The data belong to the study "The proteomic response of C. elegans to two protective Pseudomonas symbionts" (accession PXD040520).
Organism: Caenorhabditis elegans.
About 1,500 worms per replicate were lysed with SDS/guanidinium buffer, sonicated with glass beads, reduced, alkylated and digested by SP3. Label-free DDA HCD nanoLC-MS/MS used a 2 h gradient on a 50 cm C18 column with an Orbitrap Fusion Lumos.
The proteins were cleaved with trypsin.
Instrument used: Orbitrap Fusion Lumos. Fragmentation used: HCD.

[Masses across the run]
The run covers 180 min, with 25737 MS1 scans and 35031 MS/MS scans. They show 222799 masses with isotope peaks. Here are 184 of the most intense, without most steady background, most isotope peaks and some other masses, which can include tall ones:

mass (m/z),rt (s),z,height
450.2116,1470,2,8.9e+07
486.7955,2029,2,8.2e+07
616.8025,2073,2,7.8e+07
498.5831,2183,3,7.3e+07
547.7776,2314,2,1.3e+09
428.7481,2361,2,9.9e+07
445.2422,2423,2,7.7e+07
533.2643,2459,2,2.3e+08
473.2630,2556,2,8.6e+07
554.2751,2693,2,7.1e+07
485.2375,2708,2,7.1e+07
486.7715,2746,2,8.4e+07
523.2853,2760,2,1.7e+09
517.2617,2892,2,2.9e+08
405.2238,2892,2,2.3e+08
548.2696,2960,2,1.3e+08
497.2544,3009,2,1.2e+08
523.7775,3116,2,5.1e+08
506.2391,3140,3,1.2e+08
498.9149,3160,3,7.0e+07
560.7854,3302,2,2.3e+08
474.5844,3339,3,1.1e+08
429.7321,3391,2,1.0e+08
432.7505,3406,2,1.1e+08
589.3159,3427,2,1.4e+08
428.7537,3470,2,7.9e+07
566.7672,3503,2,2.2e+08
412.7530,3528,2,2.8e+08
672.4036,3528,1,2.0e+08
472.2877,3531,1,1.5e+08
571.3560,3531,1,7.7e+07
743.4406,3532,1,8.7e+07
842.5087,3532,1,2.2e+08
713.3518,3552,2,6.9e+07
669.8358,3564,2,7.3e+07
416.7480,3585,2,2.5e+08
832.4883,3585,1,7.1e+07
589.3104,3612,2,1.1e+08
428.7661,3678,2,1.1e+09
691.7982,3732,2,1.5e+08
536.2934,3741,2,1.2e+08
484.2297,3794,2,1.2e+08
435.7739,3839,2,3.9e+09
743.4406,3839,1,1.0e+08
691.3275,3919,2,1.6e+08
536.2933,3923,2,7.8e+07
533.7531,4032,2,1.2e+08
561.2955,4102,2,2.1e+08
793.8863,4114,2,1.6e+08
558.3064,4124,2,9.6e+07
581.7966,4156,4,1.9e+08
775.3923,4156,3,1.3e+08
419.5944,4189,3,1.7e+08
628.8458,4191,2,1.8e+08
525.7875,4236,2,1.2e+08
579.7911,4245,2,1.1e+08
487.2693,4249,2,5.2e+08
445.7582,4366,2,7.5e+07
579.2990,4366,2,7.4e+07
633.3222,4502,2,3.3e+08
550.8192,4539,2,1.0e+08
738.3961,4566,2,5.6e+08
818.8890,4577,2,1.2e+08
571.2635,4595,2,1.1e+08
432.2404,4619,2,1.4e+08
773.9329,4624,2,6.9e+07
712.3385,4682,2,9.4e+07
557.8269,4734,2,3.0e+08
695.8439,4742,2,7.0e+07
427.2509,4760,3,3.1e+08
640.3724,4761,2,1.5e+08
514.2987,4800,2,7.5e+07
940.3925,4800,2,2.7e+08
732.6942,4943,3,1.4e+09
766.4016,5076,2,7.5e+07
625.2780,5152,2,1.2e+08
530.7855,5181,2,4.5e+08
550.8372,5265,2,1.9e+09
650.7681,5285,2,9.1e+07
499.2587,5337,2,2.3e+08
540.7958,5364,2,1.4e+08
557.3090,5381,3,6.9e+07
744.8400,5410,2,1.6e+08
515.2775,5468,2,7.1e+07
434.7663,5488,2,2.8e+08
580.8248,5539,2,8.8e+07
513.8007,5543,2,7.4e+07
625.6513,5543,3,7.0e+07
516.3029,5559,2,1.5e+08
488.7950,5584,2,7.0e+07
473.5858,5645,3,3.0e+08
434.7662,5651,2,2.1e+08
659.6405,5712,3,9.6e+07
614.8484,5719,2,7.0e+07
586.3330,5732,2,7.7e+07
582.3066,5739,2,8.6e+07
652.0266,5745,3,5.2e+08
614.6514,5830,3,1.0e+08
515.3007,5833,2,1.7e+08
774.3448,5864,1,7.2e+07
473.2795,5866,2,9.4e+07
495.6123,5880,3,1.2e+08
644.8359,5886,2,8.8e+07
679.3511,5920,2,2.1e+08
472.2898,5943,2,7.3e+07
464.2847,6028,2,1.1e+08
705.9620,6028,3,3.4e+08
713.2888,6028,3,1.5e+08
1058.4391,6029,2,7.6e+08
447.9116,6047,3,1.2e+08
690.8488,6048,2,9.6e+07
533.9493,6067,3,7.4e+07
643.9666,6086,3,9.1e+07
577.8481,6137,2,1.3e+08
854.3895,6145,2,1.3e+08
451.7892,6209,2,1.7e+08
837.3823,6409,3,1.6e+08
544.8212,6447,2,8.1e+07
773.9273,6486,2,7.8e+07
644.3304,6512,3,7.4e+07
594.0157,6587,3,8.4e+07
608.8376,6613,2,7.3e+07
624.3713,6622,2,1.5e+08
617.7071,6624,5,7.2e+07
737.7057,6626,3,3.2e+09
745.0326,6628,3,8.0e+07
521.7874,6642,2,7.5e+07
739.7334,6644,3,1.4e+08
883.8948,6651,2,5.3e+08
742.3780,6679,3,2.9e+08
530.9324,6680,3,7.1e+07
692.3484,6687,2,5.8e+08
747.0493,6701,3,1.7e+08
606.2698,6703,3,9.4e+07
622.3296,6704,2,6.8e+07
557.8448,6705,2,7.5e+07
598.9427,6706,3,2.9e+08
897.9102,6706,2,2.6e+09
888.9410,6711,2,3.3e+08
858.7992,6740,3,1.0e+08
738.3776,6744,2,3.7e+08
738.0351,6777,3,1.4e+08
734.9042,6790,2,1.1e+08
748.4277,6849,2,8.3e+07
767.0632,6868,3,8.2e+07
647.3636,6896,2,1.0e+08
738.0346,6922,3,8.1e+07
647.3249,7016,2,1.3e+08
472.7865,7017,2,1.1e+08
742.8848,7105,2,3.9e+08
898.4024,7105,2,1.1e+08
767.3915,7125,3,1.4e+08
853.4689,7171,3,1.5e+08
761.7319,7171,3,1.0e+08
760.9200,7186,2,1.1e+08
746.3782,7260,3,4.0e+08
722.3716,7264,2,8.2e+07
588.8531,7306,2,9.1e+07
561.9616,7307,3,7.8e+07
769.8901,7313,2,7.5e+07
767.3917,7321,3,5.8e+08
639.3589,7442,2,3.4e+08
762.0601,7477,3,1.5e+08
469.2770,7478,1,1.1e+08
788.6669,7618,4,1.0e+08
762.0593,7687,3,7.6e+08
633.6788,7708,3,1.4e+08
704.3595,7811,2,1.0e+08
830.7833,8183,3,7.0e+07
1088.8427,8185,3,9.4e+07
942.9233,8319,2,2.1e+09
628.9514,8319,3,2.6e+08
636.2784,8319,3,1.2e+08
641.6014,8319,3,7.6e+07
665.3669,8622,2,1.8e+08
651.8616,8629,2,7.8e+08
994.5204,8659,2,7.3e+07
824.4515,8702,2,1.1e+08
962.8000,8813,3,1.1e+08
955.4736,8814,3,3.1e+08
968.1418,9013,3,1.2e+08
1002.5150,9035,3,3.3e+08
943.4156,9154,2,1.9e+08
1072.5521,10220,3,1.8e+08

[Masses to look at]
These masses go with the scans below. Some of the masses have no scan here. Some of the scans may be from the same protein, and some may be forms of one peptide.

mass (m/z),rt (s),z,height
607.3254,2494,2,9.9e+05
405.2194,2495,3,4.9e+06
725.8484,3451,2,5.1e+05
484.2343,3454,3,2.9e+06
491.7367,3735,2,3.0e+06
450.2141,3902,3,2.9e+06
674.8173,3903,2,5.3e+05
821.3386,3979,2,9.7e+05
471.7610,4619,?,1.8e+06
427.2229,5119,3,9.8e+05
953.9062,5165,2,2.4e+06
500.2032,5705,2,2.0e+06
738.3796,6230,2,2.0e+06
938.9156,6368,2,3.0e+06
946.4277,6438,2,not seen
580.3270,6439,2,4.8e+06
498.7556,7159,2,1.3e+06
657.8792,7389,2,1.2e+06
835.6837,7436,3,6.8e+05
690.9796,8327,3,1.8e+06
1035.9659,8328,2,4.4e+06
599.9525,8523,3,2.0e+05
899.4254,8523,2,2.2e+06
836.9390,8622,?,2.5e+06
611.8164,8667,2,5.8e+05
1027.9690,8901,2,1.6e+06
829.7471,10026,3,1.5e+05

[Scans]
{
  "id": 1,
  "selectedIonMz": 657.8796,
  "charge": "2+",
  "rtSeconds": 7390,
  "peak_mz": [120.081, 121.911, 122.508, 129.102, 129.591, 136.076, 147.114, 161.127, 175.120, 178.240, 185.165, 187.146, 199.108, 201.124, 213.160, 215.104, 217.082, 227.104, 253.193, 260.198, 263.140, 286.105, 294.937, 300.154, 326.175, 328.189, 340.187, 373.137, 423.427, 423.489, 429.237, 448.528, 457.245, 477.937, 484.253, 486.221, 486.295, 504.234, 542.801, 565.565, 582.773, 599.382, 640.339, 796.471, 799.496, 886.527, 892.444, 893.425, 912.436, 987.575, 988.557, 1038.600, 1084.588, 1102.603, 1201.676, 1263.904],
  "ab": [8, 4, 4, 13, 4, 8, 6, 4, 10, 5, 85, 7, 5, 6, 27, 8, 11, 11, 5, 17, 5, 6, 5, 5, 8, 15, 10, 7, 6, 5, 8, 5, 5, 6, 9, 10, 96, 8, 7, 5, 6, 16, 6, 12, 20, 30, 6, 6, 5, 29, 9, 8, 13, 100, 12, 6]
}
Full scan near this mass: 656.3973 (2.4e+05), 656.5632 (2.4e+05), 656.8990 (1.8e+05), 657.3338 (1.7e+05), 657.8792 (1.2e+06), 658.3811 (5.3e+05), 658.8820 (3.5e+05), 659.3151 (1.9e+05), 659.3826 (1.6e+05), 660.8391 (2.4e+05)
Top hit: LVDTSSLLPELK, 99%
Assignments:
129.102	y1-H2O
147.114	y1
185.165	a2
199.108	int(PE-CO)
201.124	int(SL)
213.160	b2
215.104	int(VD)
217.082	int(DT)
227.104	int(PE)
260.198	y2
328.189	b3
340.187	int(LPE)
429.237	b4
486.295	y4
542.801	y10-H2O++
599.382	y5
799.496	y7
886.527	y8
987.575	y9
1084.588	y10-H2O
1102.603	y10
1201.676	y11

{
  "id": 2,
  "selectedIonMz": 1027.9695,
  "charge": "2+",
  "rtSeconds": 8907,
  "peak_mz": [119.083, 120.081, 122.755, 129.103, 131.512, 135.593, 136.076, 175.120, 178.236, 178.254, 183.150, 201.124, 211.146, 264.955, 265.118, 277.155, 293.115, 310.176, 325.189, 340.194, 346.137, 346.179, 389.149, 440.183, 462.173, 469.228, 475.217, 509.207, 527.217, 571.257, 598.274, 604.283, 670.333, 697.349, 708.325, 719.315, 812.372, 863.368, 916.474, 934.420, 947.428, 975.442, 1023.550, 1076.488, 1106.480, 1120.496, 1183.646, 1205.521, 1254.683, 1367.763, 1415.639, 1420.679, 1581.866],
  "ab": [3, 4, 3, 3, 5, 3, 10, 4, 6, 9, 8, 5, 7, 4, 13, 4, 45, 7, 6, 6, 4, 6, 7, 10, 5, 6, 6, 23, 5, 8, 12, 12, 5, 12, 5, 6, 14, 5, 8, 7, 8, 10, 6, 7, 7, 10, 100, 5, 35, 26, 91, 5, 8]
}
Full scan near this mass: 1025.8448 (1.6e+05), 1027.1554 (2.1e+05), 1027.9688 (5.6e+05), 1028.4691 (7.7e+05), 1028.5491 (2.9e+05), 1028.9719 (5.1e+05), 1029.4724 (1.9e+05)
Top hit: YEFSIPLEEEVDYMYK, 99%
Assignments:
120.081	Imm-F
129.103	y1-H2O
136.076	Imm-Y
265.118	a2
293.115	b2
310.176	y2
440.183	b3
469.228	int(PLEE)
509.207	b4-H2O
527.217	b4
598.274	int(PLEEE)
604.283	y4
708.325	y11++
719.315	y5
947.428	y7
1205.521	y9
1415.639	y11

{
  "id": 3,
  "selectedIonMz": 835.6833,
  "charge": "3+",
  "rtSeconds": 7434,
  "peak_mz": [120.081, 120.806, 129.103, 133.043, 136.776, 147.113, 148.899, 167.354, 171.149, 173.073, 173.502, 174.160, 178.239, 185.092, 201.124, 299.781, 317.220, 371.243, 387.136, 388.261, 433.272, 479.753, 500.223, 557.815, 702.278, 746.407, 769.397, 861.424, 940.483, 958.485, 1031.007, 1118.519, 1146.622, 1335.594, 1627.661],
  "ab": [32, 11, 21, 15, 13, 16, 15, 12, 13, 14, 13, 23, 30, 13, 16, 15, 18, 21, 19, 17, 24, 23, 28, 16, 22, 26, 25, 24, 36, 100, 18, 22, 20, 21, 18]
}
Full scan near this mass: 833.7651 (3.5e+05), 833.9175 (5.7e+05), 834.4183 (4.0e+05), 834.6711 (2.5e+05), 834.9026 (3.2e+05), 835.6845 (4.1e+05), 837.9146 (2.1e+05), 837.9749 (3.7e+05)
Top hit: SSFPC[+57.0215]ELSDFGC[+57.0215]C[+57.0215]PDGETAALGK, 90%
Assignments:
120.081	Imm-F
129.103	y1-H2O
133.043	Imm-C(cam)
147.113	y1
201.124	int(LS)
317.220	y3
387.136	int(PC[+57.0215]E)
388.261	y4
479.753	y10++
500.223	int(PC[+57.0215]EL)
702.278	int(PC[+57.0215]ELSD)
746.407	y8
861.424	y9
940.483	y10-H2O
958.485	y10
1118.519	y11

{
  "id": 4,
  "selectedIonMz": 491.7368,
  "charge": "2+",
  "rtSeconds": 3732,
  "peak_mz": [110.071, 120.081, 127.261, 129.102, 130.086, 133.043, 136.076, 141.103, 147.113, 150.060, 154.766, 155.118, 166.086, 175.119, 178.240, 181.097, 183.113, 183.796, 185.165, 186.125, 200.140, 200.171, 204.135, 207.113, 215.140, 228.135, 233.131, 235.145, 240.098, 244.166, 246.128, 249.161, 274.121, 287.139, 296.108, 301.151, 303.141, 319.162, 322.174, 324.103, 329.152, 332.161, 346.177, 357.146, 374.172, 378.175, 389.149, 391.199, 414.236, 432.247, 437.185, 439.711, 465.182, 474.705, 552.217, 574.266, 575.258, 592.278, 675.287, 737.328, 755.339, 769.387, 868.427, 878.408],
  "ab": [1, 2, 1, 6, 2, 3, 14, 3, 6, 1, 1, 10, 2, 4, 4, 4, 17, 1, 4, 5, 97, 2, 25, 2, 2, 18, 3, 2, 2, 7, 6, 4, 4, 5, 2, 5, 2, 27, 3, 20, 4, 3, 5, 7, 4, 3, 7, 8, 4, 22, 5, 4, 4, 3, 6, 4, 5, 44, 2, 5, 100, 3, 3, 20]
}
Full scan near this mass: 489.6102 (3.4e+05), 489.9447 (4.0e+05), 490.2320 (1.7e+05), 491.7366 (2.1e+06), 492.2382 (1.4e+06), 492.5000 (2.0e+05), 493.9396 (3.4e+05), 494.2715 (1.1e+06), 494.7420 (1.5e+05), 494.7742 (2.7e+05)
Top hit: NLYC[+57.0215]IDGK, 99%
Assignments:
129.102	y1-H2O
130.086	y1-NH3
133.043	Imm-C(cam)
136.076	Imm-Y
147.113	y1
186.125	y2-H2O
200.140	a2
204.135	y2
228.135	b2
246.128	int(C[+57.0215]I-CO)
274.121	int(C[+57.0215]I)
296.108	int(YC[+57.0215]-CO)
301.151	y3-H2O
319.162	y3
324.103	int(YC[+57.0215])
374.172	b3-NH3
378.175	y6++
389.149	int(C[+57.0215]ID)
391.199	b3
414.236	y4-H2O
432.247	y4
437.185	int(LYC[+57.0215])
552.217	int(YC[+57.0215]ID)
574.266	y5-H2O
575.258	y5-NH3
592.278	y5
737.328	y6-H2O
755.339	y6
868.427	y7

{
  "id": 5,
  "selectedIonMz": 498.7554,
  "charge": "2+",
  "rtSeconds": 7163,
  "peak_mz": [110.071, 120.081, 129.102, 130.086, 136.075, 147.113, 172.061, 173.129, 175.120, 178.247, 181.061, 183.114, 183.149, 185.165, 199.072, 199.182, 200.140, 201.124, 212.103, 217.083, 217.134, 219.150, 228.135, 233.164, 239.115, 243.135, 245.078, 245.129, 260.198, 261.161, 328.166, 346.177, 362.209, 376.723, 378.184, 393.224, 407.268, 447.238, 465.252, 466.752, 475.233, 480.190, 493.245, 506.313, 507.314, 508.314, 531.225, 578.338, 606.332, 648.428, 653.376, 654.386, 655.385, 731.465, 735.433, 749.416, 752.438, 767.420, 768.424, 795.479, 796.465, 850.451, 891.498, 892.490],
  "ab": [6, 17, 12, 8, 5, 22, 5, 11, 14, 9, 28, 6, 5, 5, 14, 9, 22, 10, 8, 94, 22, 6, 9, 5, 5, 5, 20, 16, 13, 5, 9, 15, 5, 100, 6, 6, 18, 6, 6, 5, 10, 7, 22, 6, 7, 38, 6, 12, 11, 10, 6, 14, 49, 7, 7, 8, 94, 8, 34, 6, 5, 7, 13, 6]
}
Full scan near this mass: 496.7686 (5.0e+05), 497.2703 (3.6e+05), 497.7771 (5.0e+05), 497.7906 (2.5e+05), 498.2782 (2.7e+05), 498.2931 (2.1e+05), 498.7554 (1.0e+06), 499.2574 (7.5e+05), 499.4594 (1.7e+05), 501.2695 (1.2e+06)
Top hit: DEPFTFLK, 99%
Assignments:
120.081	Imm-F
129.102	y1-H2O
130.086	y1-NH3
147.113	y1
217.083	a2
217.134	int(PF-CO)
233.164	int(FL-CO)
245.078	b2
245.129	int(PF)
260.198	y2
261.161	int(FL)
328.166	int(PFT-H2O)
346.177	int(PFT)
362.209	int(TFL)
376.723	y6++
407.268	y3
493.245	int(PFTF)
508.314	y4
606.332	int(PFTFL)
655.385	y5
752.438	y6

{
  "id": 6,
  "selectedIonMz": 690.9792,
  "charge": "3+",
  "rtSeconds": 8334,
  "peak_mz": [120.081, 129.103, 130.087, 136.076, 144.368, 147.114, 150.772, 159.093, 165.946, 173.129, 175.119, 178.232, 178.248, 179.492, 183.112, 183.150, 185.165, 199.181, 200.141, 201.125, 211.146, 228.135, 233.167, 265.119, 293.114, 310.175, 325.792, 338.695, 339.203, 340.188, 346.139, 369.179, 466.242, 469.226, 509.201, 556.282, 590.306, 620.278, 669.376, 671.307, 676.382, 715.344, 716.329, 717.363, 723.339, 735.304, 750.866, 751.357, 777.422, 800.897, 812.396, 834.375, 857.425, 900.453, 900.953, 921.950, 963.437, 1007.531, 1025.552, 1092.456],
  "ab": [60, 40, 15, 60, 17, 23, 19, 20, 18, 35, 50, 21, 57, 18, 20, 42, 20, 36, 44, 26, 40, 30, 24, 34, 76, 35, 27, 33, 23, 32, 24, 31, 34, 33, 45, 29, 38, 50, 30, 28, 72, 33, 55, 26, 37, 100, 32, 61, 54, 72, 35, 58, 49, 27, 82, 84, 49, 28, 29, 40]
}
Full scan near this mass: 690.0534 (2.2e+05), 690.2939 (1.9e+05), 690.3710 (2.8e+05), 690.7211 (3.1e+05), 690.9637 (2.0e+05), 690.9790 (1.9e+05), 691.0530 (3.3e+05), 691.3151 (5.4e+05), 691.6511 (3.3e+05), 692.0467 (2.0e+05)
Compared with scan 2, this peptide measures about 15.99 Da heavier. Shared peaks include that scan's b2 and y2. Moved by the same mass, divided by the ion's charge: scan 2's y4 to 620.278, y5 to 735.304, y11++ to 716.329.
Top hit: YEFSIPLEEEVDYM[+15.9949]YK, 99%
Assignments:
120.081	Imm-F
129.103	y1-H2O
130.087	y1-NH3
136.076	Imm-Y
147.114	y1
265.119	a2
293.114	b2
310.175	y2
340.188	int(PLE)
509.201	b4-H2O
556.282	y4-CH4SO
620.278	y4
671.307	y5-CH4SO
716.329	y11++
735.304	y5
834.375	y6
1092.456	y8

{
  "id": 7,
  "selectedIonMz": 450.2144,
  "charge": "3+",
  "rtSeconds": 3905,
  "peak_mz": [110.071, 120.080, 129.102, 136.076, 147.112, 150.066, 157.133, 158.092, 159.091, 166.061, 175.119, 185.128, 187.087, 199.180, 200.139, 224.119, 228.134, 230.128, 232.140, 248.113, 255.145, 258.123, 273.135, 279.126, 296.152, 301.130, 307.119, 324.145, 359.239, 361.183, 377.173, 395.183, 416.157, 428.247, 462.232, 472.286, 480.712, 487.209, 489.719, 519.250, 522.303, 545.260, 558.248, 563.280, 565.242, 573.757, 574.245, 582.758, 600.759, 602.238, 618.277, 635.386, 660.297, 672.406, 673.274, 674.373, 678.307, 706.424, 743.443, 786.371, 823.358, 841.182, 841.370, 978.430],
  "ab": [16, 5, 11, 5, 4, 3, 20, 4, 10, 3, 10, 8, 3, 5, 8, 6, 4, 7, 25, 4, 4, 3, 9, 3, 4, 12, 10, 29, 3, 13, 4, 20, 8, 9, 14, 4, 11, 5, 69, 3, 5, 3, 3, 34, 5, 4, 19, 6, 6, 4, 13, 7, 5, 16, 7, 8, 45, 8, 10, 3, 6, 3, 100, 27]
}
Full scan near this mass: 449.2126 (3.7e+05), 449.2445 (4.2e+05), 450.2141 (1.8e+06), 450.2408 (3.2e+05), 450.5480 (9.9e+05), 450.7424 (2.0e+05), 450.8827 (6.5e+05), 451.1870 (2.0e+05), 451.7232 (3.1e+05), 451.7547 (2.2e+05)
Top hit: LAWHYDTTEGR, 99%
Assignments:
110.071	Imm-H
136.076	Imm-Y
157.133	a2
158.092	y1-NH3
159.091	Imm-W
175.119	y1
185.128	b2
230.128	int(AW-CO)
232.140	y2
258.123	int(AW)
273.135	y5-H2O++
296.152	int(WH-CO)
301.130	int(HY)
324.145	int(WH)
361.183	y3
395.183	int(AWH)
416.157	int(HYD)
462.232	y4
480.712	y8-H2O++
487.209	int(WHY)
489.719	y8++
558.248	int(AWHY)
563.280	y5
573.757	y9-H2O++
574.245	y9-NH3++
582.758	y9++
602.238	int(WHYD)
618.277	y10++
660.297	y6-H2O
678.307	y6
823.358	y7-H2O
841.370	y7
978.430	y8

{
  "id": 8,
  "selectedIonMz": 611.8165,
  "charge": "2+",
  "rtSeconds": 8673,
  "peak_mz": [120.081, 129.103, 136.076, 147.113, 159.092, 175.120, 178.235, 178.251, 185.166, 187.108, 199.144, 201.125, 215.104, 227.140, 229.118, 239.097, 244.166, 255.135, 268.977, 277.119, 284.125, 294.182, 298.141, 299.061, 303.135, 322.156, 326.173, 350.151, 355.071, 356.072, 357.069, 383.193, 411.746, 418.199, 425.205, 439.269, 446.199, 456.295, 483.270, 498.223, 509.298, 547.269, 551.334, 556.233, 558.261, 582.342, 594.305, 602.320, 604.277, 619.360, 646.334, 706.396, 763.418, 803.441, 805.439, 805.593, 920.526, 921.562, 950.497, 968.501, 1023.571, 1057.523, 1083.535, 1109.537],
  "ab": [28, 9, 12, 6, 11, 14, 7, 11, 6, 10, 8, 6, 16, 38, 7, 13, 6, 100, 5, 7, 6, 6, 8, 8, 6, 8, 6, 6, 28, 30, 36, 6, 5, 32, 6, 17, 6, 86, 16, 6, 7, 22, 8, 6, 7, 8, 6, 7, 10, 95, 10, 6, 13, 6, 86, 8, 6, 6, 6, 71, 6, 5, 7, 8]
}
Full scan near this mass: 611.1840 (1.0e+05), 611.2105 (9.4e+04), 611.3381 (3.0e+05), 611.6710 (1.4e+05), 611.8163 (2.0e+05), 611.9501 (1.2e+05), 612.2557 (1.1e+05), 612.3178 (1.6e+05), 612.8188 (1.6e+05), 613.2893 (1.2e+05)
Top hit: [+26.0157]-LDYWYPAIR, 85% or anything else, 15%
Assignments:
136.076	Imm-Y
159.092	Imm-W
175.120	y1
227.140	a2
255.135	b2
322.156	int(YW-CO)
350.151	int(YW)
418.199	b3
439.269	y4-NH3
456.295	y4
604.277	b4
619.360	y5
805.439	y6
968.501	y7
1083.535	y8

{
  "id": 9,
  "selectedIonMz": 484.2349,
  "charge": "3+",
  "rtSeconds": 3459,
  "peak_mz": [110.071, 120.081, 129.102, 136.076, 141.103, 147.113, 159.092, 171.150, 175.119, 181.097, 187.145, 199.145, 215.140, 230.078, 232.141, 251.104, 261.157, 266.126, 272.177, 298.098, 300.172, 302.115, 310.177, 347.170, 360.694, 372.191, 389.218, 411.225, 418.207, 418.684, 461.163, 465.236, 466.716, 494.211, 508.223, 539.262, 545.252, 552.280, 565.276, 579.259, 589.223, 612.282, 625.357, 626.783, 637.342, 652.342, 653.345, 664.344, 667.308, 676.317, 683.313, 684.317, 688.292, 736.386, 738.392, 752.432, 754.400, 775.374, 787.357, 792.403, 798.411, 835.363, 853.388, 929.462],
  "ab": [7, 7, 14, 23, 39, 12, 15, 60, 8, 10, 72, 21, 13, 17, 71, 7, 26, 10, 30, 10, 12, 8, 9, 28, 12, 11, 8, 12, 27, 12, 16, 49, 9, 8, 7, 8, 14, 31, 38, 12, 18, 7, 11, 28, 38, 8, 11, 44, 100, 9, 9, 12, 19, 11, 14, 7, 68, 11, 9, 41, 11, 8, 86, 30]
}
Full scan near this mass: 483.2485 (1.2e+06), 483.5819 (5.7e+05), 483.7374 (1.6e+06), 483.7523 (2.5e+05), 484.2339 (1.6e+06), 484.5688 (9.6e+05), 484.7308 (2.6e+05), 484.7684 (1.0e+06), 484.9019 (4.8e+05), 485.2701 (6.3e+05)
Top hit: VVYC[+57.0215]HQVFAN[+0.9840]GR, 99%
Assignments:
110.071	Imm-H
120.081	Imm-F
136.076	Imm-Y
171.150	a2
175.119	y1
199.145	b2
232.141	y2
347.170	y3
418.207	y4
461.163	int(YC[+57.0215]H)
465.236	y8++
545.252	y9++
565.276	y5
589.223	int(YC[+57.0215]HQ)
626.783	y10++
664.344	y6
676.317	y11++
775.374	y7-NH3
787.357	b6
792.403	y7
929.462	y8

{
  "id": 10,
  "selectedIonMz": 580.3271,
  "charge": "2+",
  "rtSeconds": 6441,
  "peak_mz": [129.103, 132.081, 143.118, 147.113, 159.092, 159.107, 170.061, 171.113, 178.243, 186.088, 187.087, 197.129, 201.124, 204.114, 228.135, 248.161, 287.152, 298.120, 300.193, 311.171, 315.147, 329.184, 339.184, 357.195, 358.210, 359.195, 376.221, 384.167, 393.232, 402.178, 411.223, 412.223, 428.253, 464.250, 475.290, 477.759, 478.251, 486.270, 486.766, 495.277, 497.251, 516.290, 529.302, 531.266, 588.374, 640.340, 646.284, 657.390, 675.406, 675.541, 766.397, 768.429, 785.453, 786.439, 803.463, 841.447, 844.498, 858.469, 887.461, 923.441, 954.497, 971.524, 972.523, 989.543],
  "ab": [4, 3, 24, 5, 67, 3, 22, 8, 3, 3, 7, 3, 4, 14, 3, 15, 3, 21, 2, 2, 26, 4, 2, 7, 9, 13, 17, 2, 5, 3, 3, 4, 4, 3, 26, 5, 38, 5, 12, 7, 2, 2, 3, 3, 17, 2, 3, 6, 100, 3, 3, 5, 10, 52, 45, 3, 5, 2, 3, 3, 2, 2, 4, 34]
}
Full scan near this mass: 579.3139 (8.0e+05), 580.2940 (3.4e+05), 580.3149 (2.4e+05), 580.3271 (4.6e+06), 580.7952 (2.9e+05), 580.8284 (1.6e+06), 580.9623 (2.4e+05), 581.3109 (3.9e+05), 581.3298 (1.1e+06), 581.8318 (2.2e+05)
Top hit: GIWQSIVQTK, 99%
Assignments:
129.103	y1-H2O
143.118	a2
147.113	y1
159.092	Imm-W
171.113	b2
201.124	int(SI)
228.135	int(VQ)
248.161	y2
287.152	int(WQ-CO)
300.193	int(SIV)
311.171	int(QSI-H2O)
315.147	int(WQ)
329.184	int(QSI)
339.184	b3-H2O
357.195	b3
358.210	y3-H2O
359.195	y3-NH3
376.221	y3
384.167	int(WQS-H2O)
393.232	y7-H2O++
402.178	int(WQS)
428.253	int(QSIV)
475.290	y4
486.270	y8-H2O++
486.766	y8-NH3++
495.277	y8++
588.374	y5
657.390	y6-H2O
675.406	y6
785.453	y7-H2O
786.439	y7-NH3
803.463	y7
972.523	y8-NH3
989.543	y8

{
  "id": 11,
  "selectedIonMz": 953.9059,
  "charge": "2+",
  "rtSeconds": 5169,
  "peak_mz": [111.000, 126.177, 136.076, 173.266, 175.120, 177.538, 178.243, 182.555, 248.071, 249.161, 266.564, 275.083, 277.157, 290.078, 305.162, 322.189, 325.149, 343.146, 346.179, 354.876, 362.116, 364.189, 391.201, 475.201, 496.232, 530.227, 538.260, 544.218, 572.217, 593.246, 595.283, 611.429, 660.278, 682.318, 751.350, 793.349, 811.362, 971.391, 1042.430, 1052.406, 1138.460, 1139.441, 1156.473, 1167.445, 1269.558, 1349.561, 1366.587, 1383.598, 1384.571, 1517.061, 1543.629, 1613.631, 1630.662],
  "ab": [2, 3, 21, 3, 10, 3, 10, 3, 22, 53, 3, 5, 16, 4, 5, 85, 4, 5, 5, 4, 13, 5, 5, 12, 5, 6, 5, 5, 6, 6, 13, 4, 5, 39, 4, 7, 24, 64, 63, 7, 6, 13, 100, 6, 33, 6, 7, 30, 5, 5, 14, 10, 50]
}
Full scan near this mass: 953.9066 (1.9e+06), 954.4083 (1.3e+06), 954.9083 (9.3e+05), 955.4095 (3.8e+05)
Top hit: YISC[+57.0215]NLNAC[+57.0215]ESGTDFR, 99%
Assignments:
136.076	Imm-Y
175.120	y1
248.071	int(SC[+57.0215])
249.161	a2
275.083	int(C[+57.0215]N)
277.157	b2
305.162	y2-NH3
322.189	y2
346.179	b3-H2O
362.116	int(SC[+57.0215]N)
364.189	b3
475.201	int(ISC[+57.0215]N)
538.260	y4
595.283	y5
682.318	y6
751.350	b6
793.349	y7-H2O
811.362	y7
971.391	y8
1042.430	y9
1138.460	y10-H2O
1139.441	y10-NH3
1156.473	y10
1269.558	y11
1366.587	y12-NH3
1383.598	y12
1543.629	y13
1613.631	y14-NH3
1630.662	y14

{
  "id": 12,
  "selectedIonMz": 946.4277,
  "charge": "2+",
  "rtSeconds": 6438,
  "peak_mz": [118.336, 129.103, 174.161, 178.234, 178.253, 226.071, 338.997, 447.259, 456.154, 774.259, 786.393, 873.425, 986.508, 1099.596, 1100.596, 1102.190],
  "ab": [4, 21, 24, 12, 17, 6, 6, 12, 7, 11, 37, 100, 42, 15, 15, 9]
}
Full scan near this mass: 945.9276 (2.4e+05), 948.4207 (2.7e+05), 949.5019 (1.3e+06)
Top hit: none found

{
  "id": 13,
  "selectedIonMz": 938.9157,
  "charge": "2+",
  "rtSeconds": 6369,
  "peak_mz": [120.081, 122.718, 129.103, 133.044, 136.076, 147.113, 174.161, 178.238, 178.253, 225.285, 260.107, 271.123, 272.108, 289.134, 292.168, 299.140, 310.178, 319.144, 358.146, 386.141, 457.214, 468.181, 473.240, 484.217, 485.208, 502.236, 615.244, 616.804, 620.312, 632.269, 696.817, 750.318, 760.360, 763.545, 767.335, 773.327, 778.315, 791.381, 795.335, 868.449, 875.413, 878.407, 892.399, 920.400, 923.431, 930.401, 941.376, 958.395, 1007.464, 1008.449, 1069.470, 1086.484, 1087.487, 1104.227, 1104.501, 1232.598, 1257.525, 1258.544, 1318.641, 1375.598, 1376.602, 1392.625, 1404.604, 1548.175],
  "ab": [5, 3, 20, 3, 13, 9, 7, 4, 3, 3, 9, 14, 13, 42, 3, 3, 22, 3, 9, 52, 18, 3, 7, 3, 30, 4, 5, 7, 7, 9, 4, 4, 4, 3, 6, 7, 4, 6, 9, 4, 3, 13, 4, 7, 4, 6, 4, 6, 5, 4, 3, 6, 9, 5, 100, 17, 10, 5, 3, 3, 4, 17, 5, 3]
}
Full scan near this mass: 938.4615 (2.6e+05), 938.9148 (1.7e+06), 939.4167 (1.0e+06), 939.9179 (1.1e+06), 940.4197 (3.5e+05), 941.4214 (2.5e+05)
Top hit: C[+39.9949]ELVC[+57.0215]KPESGNFYYK, 70% or anything else, 30%
Assignments:
120.081	Imm-F
129.103	y1-H2O
133.044	Imm-C(cam)
136.076	Imm-Y
147.113	y1
260.107	int(VC[+57.0215])
289.134	int(C[+57.0215]K)
292.168	y2-H2O
310.178	y2
358.146	a3
386.141	b3
457.214	a4
473.240	y3
485.208	b4
502.236	int(ELVC[+57.0215])
616.804	y10++
620.312	y4
632.269	int(PESGNF)
696.817	y11++
773.327	b6
791.381	y6
878.407	y7
930.401	p-NH3++
1007.464	y8
1086.484	y9-H2O
1087.487	y9-NH3
1104.501	y9
1232.598	y10
1257.525	b11
1375.598	y11-NH3
1376.602	a12
1392.625	y11
1404.604	b12

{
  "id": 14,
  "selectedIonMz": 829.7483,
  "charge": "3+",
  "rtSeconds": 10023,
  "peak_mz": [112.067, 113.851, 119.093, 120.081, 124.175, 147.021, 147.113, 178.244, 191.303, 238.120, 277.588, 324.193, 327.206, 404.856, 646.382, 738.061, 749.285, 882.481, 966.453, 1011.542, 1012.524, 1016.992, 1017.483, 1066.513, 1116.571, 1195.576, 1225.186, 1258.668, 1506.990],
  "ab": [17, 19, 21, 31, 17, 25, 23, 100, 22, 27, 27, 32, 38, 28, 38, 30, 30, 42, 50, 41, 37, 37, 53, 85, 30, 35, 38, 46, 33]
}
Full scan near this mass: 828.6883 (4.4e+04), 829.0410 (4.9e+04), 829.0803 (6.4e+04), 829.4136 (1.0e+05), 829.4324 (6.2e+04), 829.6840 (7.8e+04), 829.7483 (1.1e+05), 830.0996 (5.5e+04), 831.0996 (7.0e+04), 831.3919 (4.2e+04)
Top hit: no peptide assigned

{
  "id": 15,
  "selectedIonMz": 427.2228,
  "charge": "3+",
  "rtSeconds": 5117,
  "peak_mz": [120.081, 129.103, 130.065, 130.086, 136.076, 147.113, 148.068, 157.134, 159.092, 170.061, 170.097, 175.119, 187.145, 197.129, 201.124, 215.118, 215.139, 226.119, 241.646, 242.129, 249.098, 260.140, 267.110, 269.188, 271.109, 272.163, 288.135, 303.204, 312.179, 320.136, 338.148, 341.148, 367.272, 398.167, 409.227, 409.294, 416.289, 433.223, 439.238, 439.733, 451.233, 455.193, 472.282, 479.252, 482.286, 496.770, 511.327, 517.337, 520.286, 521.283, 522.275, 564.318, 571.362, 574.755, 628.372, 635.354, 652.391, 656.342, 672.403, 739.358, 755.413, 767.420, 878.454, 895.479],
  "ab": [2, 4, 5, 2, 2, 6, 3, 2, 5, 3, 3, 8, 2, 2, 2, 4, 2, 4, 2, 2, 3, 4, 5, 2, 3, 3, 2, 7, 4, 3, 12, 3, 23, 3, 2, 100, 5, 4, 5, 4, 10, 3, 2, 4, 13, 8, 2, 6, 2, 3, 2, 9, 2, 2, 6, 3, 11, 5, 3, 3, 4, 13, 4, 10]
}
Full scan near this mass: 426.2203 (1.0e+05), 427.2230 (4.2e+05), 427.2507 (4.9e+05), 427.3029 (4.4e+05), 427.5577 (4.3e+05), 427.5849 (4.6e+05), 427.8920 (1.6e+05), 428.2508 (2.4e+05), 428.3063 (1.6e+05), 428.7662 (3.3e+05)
Top hit: WTPQDGLGLHR, 99%
Assignments:
159.092	Imm-W
175.119	y1
241.646	y4++
260.140	a2
288.135	b2
312.179	y2
341.148	int(PQD)
398.167	int(PQDG)
439.238	y8-H2O++
439.733	y8-NH3++
482.286	y4
496.770	y9++
652.391	y6
767.420	y7
878.454	y8-NH3
895.479	y8

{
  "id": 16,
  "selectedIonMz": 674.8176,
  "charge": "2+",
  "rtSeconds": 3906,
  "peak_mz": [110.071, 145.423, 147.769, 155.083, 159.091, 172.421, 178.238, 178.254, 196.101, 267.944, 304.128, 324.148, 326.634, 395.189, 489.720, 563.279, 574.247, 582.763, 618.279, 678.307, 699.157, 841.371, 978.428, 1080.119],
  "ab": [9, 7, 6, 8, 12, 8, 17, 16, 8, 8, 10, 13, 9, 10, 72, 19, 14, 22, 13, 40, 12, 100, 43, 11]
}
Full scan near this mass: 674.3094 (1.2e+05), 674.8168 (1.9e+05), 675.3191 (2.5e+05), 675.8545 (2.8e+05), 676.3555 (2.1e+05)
The same neutral mass as scan 7, in a different charge state and at about the same time. Shared peaks include scan 7's y5, y6, y7, y8, y8++, y9++ and y10++.
Top hit: LAWHYDTTEGR, 99%
Assignments:
110.071	Imm-H
159.091	Imm-W
324.148	int(WH)
489.720	y8++
563.279	y5
574.247	y9-NH3++
582.763	y9++
618.279	y10++
678.307	y6
841.371	y7
978.428	y8

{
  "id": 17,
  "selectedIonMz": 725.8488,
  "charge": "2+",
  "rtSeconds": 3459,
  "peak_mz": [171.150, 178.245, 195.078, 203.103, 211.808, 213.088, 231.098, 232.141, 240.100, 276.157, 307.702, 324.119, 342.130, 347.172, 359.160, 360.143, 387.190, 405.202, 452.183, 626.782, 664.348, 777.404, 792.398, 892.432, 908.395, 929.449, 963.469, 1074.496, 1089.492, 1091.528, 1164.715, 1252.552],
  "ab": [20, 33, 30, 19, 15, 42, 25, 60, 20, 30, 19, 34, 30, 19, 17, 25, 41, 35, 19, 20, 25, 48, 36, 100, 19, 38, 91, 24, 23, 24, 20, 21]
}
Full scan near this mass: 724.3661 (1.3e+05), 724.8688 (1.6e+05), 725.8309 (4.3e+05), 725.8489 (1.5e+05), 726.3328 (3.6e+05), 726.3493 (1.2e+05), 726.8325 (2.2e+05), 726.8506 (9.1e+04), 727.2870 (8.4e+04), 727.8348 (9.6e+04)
Same neutral mass as scan 9, at another charge and at about the same time. Shared peaks include scan 9's y2, y3, y6, y7, y8 and y10++.
Top hit: VVYC[+57.0215]HQVFAN[+0.9840]GR, 99%
Assignments:
171.150	a2
232.141	y2
347.172	y3
626.782	y10++
664.348	y6
792.398	y7
929.449	y8
1089.492	y9
1252.552	y10

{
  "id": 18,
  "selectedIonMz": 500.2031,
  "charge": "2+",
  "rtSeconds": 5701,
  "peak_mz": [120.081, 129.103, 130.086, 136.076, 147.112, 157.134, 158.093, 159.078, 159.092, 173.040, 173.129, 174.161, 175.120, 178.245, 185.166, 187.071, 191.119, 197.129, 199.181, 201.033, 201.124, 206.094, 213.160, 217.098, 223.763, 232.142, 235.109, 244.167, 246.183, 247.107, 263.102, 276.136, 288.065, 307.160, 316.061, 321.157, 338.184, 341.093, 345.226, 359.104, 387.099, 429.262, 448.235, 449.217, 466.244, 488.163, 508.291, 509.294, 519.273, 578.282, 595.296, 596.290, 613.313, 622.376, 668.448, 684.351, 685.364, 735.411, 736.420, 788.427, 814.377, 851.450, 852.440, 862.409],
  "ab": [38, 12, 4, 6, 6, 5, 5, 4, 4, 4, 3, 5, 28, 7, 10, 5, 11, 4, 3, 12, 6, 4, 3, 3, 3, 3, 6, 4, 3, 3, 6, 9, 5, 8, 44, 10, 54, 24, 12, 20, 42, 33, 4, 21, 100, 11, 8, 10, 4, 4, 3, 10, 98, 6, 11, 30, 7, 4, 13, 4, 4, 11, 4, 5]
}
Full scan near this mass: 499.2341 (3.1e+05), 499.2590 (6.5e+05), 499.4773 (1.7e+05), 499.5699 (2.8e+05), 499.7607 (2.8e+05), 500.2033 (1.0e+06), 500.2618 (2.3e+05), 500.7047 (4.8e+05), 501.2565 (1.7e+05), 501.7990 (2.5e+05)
Top hit: C[+39.9949]GDAFQYR, 75% or anything else, 25%
Assignments:
120.081	Imm-F
136.076	Imm-Y
158.093	y1-NH3
159.078	int(DA-CO)
173.040	a2
175.120	y1
187.071	int(DA)
201.033	b2
276.136	int(FQ)
288.065	a3
307.160	y4++
316.061	b3
321.157	y2-NH3
338.184	y2
359.104	a4
387.099	b4
448.235	y3-H2O
449.217	y3-NH3
466.244	y3
596.290	y4-NH3
613.313	y4
684.351	y5

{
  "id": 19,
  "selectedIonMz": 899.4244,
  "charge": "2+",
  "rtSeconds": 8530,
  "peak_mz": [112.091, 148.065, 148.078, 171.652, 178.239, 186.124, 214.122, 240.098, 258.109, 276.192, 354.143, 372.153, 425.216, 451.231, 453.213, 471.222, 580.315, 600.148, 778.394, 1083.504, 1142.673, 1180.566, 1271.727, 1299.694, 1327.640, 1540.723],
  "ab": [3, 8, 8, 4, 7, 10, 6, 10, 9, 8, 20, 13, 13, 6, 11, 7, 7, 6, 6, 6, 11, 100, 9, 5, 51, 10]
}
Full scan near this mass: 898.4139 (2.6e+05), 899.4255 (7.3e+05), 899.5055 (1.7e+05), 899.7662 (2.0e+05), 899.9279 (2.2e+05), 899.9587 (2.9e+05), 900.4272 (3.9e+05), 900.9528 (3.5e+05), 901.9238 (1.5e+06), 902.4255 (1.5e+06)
Top hit: EQNVFPLEQFDEFR, 90%
Assignments:
240.098	b2-H2O
258.109	b2
354.143	b3-H2O
372.153	b3
451.231	y3
453.213	b4-H2O
471.222	b4
1083.504	y8
1180.566	y9
1327.640	y10
1540.723	y12

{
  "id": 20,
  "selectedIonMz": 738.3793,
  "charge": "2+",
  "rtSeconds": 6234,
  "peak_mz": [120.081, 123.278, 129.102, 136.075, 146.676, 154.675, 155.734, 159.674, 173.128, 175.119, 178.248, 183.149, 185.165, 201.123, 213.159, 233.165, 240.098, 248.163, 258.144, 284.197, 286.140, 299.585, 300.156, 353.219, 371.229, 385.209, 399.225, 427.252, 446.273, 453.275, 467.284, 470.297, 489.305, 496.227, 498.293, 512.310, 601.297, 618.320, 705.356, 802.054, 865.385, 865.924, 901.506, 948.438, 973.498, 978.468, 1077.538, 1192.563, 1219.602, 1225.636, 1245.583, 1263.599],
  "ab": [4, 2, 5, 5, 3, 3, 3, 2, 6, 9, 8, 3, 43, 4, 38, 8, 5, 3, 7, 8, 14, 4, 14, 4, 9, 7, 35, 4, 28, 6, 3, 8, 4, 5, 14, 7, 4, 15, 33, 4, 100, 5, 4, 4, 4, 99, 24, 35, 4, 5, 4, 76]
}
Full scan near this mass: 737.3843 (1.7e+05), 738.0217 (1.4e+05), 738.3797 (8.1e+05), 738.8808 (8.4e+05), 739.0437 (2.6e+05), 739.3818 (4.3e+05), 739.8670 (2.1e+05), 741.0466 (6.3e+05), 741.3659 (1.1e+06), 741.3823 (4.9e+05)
Top hit: VLADVIC[+57.0215]SGDGTLR, 99%
Assignments:
175.119	y1
185.165	a2
213.159	b2
284.197	b3
286.140	int(ADV)
300.156	int(LAD)
371.229	a4
399.225	b4
446.273	y4
470.297	a5
498.293	b5
601.297	y6-NH3
618.320	y6
705.356	y7
865.385	y8
978.468	y9
1077.538	y10
1192.563	y11
1245.583	y12-H2O
1263.599	y12

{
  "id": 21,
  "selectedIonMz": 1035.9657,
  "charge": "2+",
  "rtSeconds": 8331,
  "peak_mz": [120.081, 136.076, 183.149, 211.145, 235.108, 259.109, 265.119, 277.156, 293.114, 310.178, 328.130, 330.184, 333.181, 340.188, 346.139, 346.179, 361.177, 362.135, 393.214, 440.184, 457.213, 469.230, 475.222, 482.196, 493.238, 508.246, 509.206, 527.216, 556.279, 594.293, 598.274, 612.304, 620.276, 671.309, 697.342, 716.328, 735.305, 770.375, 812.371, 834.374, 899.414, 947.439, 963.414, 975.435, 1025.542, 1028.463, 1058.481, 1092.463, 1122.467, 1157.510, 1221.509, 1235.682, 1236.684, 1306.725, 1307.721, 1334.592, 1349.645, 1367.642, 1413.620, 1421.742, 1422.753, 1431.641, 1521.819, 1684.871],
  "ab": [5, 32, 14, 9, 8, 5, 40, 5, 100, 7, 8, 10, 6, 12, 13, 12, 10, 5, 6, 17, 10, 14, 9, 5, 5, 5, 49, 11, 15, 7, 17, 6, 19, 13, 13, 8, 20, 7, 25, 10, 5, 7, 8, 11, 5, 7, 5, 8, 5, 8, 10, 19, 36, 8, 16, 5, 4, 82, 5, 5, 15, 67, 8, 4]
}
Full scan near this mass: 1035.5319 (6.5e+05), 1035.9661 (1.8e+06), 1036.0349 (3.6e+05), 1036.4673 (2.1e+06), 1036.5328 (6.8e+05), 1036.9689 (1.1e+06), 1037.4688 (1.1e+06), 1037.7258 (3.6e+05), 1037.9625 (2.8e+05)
Same neutral mass as scan 6, in a different charge state and at about the same time. Recurring here: that scan's b2, y2, y4, y5, y6, y8 and y11++.
Top hit: YEFSIPLEEEVDYM[+15.9949]YK, 99%
Assignments:
120.081	Imm-F
136.076	Imm-Y
183.149	int(IP-CO)
211.145	int(IP)
235.108	int(FS)
265.119	a2
293.114	b2
310.178	y2
340.188	int(PLE)
393.214	y3-CH4SO
440.184	b3
457.213	y3
469.230	int(PLEE)
509.206	b4-H2O
527.216	b4
556.279	y4-CH4SO
598.274	int(PLEEE)
620.276	y4
671.309	y5-CH4SO
697.342	int(PLEEEV)
716.328	y11++
735.305	y5
770.375	y6-CH4SO
834.374	y6
899.414	y7-CH4SO
963.414	y7
1028.463	y8-CH4SO
1092.463	y8
1157.510	y9-CH4SO
1221.509	y9
1334.592	y10
1367.642	y11-CH4SO
1413.620	y11-H2O
1431.641	y11

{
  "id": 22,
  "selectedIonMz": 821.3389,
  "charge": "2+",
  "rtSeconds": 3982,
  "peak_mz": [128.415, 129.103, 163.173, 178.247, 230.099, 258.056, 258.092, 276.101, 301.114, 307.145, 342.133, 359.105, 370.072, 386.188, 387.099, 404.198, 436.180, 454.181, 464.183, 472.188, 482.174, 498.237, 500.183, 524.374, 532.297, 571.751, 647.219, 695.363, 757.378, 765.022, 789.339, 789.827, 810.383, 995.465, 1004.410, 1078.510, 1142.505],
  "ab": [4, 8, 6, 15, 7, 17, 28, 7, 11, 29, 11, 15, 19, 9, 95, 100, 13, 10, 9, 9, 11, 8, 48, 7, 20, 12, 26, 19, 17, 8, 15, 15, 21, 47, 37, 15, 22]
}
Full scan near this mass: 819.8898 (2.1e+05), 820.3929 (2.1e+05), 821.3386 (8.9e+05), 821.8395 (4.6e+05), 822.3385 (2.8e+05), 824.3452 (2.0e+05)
Top hit: C[+57.0215]N[-17.0265]ELM[+15.9949]GQDYKPC[+57.0215]K, 75% or anything else, 25%
Assignments:
129.103	y1-H2O
230.099	int(PC[+57.0215]-CO)
258.056	b2
258.092	int(PC[+57.0215])
301.114	int(GQD)
307.145	y2
359.105	a3
370.072	b3-NH3
386.188	y3-H2O
387.099	b3
404.198	y3
464.183	int(GQDY)
472.188	a4
482.174	b4-H2O
498.237	y8++
500.183	b4
532.297	y4
571.751	y9++
647.219	b5
695.363	y5
789.339	p-CH4SO++
810.383	y6
995.465	y8
1078.510	y9-CH4SO
1142.505	y9

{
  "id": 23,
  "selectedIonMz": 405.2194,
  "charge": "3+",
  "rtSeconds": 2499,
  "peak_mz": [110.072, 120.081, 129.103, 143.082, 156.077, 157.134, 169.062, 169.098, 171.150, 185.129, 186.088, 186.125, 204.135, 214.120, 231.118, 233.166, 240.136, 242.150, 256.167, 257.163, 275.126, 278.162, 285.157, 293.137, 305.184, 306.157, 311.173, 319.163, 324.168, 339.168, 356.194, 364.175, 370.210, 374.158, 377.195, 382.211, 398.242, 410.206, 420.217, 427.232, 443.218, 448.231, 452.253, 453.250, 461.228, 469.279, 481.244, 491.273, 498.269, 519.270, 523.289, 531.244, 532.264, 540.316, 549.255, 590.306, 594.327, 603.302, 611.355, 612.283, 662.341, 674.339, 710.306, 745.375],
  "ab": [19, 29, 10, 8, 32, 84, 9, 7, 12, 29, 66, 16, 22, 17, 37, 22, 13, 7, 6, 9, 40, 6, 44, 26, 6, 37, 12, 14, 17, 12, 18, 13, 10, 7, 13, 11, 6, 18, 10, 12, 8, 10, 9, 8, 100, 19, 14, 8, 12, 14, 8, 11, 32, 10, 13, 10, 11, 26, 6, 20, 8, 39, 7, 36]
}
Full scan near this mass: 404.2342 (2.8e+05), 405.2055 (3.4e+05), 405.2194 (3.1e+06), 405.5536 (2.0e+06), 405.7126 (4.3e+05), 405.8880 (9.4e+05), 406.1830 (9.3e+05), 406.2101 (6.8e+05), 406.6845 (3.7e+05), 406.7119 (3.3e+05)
Top hit: AIANVAAAAPAHH, 99%
Assignments:
110.072	Imm-H
143.082	int(AA)
156.077	y1
157.134	a2
169.098	int(AP)
185.129	b2
186.088	int(AN)
186.125	int(NV-CO)
214.120	int(NV)
231.118	y4++
240.136	int(AAP)
242.150	int(VAA)
256.167	b3
275.126	y2-H2O
285.157	int(ANV)
293.137	y2
306.157	int(PAH)
311.173	int(AAAP)
356.194	int(ANVA)
364.175	y3
370.210	b4
377.195	int(APAH)
398.242	int(IANV)
443.218	y4-H2O
452.253	b5-NH3
461.228	y4
469.279	b5
523.289	b6-NH3
532.264	y5
540.316	b6
594.327	b7-NH3
603.302	y6
611.355	b7
674.339	y7
745.375	y8

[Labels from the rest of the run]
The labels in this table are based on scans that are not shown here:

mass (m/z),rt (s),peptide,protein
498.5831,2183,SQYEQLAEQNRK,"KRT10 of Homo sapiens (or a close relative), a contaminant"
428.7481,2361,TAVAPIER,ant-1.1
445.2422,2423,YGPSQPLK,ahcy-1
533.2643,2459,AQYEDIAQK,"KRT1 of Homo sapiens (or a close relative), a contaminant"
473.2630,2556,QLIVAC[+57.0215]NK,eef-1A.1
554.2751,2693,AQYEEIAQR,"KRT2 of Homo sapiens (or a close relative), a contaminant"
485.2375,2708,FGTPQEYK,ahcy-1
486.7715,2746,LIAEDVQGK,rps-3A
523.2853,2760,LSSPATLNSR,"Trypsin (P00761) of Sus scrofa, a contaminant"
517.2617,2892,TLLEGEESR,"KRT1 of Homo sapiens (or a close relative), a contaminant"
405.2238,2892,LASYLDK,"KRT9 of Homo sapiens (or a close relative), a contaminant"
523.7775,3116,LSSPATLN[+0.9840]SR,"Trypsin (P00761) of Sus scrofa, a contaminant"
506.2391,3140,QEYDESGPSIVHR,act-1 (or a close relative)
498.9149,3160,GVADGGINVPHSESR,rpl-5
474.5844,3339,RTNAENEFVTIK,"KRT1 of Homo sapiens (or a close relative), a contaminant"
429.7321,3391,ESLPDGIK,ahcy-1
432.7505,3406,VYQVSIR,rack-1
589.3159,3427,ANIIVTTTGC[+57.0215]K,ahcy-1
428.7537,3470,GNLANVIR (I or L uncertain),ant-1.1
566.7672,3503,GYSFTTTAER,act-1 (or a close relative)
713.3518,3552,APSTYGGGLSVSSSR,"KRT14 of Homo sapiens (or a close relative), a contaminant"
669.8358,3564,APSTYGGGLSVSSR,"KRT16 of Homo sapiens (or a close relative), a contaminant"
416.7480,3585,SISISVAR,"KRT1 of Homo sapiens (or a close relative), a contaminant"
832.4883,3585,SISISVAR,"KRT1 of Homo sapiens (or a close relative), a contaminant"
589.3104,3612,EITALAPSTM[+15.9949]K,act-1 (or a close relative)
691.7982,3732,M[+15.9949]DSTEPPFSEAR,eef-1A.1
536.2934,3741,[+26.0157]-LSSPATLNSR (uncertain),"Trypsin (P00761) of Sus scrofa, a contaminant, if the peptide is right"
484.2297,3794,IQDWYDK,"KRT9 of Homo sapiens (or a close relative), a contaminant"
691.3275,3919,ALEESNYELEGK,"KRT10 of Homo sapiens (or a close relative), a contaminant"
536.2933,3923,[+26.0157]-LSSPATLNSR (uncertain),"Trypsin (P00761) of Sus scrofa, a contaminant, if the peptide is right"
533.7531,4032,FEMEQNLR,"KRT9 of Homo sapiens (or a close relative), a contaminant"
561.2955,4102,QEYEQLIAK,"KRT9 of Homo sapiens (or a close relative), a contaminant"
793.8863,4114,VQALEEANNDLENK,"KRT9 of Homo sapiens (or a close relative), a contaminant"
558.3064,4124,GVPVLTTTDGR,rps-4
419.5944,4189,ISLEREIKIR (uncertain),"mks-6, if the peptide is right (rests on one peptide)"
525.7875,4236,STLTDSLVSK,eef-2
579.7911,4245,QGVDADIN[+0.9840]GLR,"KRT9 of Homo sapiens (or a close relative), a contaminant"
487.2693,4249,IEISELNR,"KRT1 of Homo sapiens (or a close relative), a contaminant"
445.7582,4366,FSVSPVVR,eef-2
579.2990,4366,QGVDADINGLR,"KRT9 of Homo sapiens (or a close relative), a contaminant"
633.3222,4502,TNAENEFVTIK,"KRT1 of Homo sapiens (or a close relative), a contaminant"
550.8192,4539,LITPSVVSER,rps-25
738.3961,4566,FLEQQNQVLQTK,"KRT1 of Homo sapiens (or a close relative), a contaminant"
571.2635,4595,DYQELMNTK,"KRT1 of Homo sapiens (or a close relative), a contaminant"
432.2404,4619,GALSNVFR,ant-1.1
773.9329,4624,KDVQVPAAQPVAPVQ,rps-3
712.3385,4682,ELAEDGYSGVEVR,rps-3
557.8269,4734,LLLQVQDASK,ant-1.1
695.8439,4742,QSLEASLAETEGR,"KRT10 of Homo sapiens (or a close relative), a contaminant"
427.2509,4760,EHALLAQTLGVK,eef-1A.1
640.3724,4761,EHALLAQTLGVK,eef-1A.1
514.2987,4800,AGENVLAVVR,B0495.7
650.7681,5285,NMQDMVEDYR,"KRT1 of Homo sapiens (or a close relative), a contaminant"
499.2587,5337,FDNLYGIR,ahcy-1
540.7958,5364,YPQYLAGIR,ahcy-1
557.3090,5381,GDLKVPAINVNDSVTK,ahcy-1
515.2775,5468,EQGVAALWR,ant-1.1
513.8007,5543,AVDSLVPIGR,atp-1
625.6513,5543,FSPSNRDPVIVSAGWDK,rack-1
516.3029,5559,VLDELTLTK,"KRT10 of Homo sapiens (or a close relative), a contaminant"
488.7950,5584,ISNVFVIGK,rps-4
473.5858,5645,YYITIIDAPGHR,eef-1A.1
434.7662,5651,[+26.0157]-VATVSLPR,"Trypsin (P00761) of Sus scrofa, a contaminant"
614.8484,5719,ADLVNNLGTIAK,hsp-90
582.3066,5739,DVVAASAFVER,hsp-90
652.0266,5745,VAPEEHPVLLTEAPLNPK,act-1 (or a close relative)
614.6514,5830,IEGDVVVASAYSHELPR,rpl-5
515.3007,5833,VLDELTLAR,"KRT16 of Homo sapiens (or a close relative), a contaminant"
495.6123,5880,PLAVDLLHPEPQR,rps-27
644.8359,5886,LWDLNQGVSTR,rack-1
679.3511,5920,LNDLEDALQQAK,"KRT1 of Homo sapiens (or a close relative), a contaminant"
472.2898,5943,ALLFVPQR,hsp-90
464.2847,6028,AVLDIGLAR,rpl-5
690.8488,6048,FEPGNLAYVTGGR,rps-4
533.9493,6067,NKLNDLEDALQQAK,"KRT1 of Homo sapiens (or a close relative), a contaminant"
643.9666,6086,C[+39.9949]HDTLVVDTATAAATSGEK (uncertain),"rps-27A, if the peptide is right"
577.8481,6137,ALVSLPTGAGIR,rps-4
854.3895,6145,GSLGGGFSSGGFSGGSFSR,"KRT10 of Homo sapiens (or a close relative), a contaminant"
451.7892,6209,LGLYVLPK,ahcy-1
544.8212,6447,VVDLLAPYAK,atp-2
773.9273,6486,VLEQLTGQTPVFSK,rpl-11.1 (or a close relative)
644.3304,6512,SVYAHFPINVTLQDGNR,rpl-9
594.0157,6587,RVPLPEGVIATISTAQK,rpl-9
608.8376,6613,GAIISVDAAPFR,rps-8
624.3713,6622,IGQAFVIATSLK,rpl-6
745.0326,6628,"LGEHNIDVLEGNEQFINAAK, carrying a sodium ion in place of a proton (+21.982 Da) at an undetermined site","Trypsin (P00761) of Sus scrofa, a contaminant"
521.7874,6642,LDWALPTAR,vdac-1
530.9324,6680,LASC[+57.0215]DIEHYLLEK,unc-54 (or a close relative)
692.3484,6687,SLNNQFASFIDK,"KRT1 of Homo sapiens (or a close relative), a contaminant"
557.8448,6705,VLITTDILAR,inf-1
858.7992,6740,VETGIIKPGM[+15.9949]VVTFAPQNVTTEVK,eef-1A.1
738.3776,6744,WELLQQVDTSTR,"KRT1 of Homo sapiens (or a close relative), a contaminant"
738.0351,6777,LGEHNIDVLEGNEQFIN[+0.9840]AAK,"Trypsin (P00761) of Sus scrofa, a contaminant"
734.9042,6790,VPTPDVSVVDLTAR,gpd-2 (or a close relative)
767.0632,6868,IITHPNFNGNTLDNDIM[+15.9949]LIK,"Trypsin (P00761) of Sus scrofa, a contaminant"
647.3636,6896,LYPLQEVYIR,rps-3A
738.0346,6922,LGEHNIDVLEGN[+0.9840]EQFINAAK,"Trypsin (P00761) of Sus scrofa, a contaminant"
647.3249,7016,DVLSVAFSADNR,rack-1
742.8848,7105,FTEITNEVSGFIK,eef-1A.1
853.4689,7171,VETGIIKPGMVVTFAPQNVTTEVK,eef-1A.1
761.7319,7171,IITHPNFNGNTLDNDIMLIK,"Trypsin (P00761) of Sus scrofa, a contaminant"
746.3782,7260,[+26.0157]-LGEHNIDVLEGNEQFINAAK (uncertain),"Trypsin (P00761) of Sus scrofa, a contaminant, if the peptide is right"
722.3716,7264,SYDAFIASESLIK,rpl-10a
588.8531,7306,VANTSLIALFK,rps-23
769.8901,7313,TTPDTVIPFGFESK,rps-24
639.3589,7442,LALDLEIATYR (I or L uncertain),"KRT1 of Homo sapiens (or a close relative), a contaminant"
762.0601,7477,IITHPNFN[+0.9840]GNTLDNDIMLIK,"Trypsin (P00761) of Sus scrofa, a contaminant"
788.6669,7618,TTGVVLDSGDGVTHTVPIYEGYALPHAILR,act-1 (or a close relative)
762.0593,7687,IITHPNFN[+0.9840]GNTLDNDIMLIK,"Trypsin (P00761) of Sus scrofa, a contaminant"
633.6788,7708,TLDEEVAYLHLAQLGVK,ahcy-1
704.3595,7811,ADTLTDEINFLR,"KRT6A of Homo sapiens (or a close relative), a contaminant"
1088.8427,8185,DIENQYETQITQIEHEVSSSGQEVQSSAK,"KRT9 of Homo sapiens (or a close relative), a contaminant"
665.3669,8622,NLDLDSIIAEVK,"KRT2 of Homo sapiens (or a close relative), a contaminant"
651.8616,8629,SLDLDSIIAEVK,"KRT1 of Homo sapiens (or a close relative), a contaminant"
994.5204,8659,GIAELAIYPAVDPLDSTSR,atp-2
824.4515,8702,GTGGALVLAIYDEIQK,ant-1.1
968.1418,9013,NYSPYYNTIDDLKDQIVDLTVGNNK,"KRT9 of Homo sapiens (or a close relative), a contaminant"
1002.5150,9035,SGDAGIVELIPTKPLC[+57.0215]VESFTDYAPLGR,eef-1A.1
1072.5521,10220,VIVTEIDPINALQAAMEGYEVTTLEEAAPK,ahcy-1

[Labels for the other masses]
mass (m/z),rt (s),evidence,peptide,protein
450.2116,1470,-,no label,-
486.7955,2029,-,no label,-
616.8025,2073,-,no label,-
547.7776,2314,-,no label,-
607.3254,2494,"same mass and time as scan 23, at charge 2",AIANVAAAAPAHH,"ATP synthase subunit e, mitochondrial (Q9XU97)"
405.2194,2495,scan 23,AIANVAAAAPAHH,"ATP synthase subunit e, mitochondrial (Q9XU97)"
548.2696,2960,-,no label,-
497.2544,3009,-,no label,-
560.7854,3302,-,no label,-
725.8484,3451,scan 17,VVYC[+57.0215]HQVFAN[+0.9840]GR,mig-6
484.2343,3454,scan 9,VVYC[+57.0215]HQVFAN[+0.9840]GR,mig-6
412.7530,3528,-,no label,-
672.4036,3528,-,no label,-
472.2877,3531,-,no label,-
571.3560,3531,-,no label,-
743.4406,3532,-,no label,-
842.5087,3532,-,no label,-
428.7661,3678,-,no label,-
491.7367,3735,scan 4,NLYC[+57.0215]IDGK,mig-6
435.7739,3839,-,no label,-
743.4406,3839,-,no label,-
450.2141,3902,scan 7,LAWHYDTTEGR,mig-6
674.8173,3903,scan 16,LAWHYDTTEGR,mig-6
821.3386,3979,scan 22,C[+57.0215]N[-17.0265]ELM[+15.9949]GQDYKPC[+57.0215]K (uncertain),"cox-6b, if the peptide is right"
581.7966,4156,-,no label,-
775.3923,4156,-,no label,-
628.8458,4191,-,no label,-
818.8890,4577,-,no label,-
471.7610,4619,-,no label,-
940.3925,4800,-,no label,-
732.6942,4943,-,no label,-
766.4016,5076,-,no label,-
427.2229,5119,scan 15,WTPQDGLGLHR,nsun-2
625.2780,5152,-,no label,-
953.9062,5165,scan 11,YISC[+57.0215]NLNAC[+57.0215]ESGTDFR,mig-6
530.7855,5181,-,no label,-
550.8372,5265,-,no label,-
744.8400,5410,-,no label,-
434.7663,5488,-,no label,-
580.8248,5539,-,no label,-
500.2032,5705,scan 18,C[+39.9949]GDAFQYR (uncertain),"mig-6, if the peptide is right"
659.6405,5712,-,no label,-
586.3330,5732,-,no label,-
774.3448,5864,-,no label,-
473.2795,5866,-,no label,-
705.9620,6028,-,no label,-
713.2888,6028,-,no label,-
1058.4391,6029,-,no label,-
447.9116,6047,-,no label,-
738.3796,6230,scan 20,VLADVIC[+57.0215]SGDGTLR,nsun-2
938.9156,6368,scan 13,C[+39.9949]ELVC[+57.0215]KPESGNFYYK (uncertain),"mig-6, if the peptide is right"
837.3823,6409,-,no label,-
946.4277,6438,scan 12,no label,-
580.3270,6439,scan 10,GIWQSIVQTK,"ATP synthase subunit e, mitochondrial (Q9XU97)"
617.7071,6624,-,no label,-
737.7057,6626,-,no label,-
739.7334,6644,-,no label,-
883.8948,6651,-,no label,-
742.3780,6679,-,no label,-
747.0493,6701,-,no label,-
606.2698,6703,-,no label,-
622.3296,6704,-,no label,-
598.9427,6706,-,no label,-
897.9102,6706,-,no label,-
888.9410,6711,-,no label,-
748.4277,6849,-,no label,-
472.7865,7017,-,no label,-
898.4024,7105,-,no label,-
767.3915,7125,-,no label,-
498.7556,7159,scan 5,DEPFTFLK,nsun-2
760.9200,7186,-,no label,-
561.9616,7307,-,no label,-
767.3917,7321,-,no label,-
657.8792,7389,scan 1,LVDTSSLLPELK,nsun-2
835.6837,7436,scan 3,SSFPC[+57.0215]ELSDFGC[+57.0215]C[+57.0215]PDGETAALGK,mig-6
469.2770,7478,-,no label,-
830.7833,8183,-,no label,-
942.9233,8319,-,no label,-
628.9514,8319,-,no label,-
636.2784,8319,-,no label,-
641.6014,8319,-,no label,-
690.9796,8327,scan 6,YEFSIPLEEEVDYM[+15.9949]YK,mig-6
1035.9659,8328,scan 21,YEFSIPLEEEVDYM[+15.9949]YK,mig-6
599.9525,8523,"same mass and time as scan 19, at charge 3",EQNVFPLEQFDEFR,nsun-2
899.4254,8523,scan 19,EQNVFPLEQFDEFR,nsun-2
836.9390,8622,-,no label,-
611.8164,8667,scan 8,[+26.0157]-LDYWYPAIR,cox-4
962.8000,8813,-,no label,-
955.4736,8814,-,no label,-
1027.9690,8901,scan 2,YEFSIPLEEEVDYMYK,mig-6
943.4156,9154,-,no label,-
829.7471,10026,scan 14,no label,-

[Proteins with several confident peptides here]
- Scans 1, 5, 15, 19 and 20: 5 peptides of tRNA (cytosine(34)-C(5))-methyltransferase (nsun-2, Q9BL15). These scans cover residues 51-64, 254-267, 276-286, 334-345 and 442-449 of its 684 residues.
- Scans 2, 3, 4, 6, 7, 9, 11, 16, 17 and 21: 6 peptides of Papilin (mig-6, O76840). These scans cover residues 114-129, 331-346, 365-372, 426-437, 910-932 and 1105-1115 of its 2167 residues. Scans 13 and 18 may belong here too.
- Scans 10 and 23: 2 peptides of ATP synthase subunit e, mitochondrial (CELE_F44E5.1, Q9XU97). These scans cover residues 7-16 and 66-78 of its 78 residues.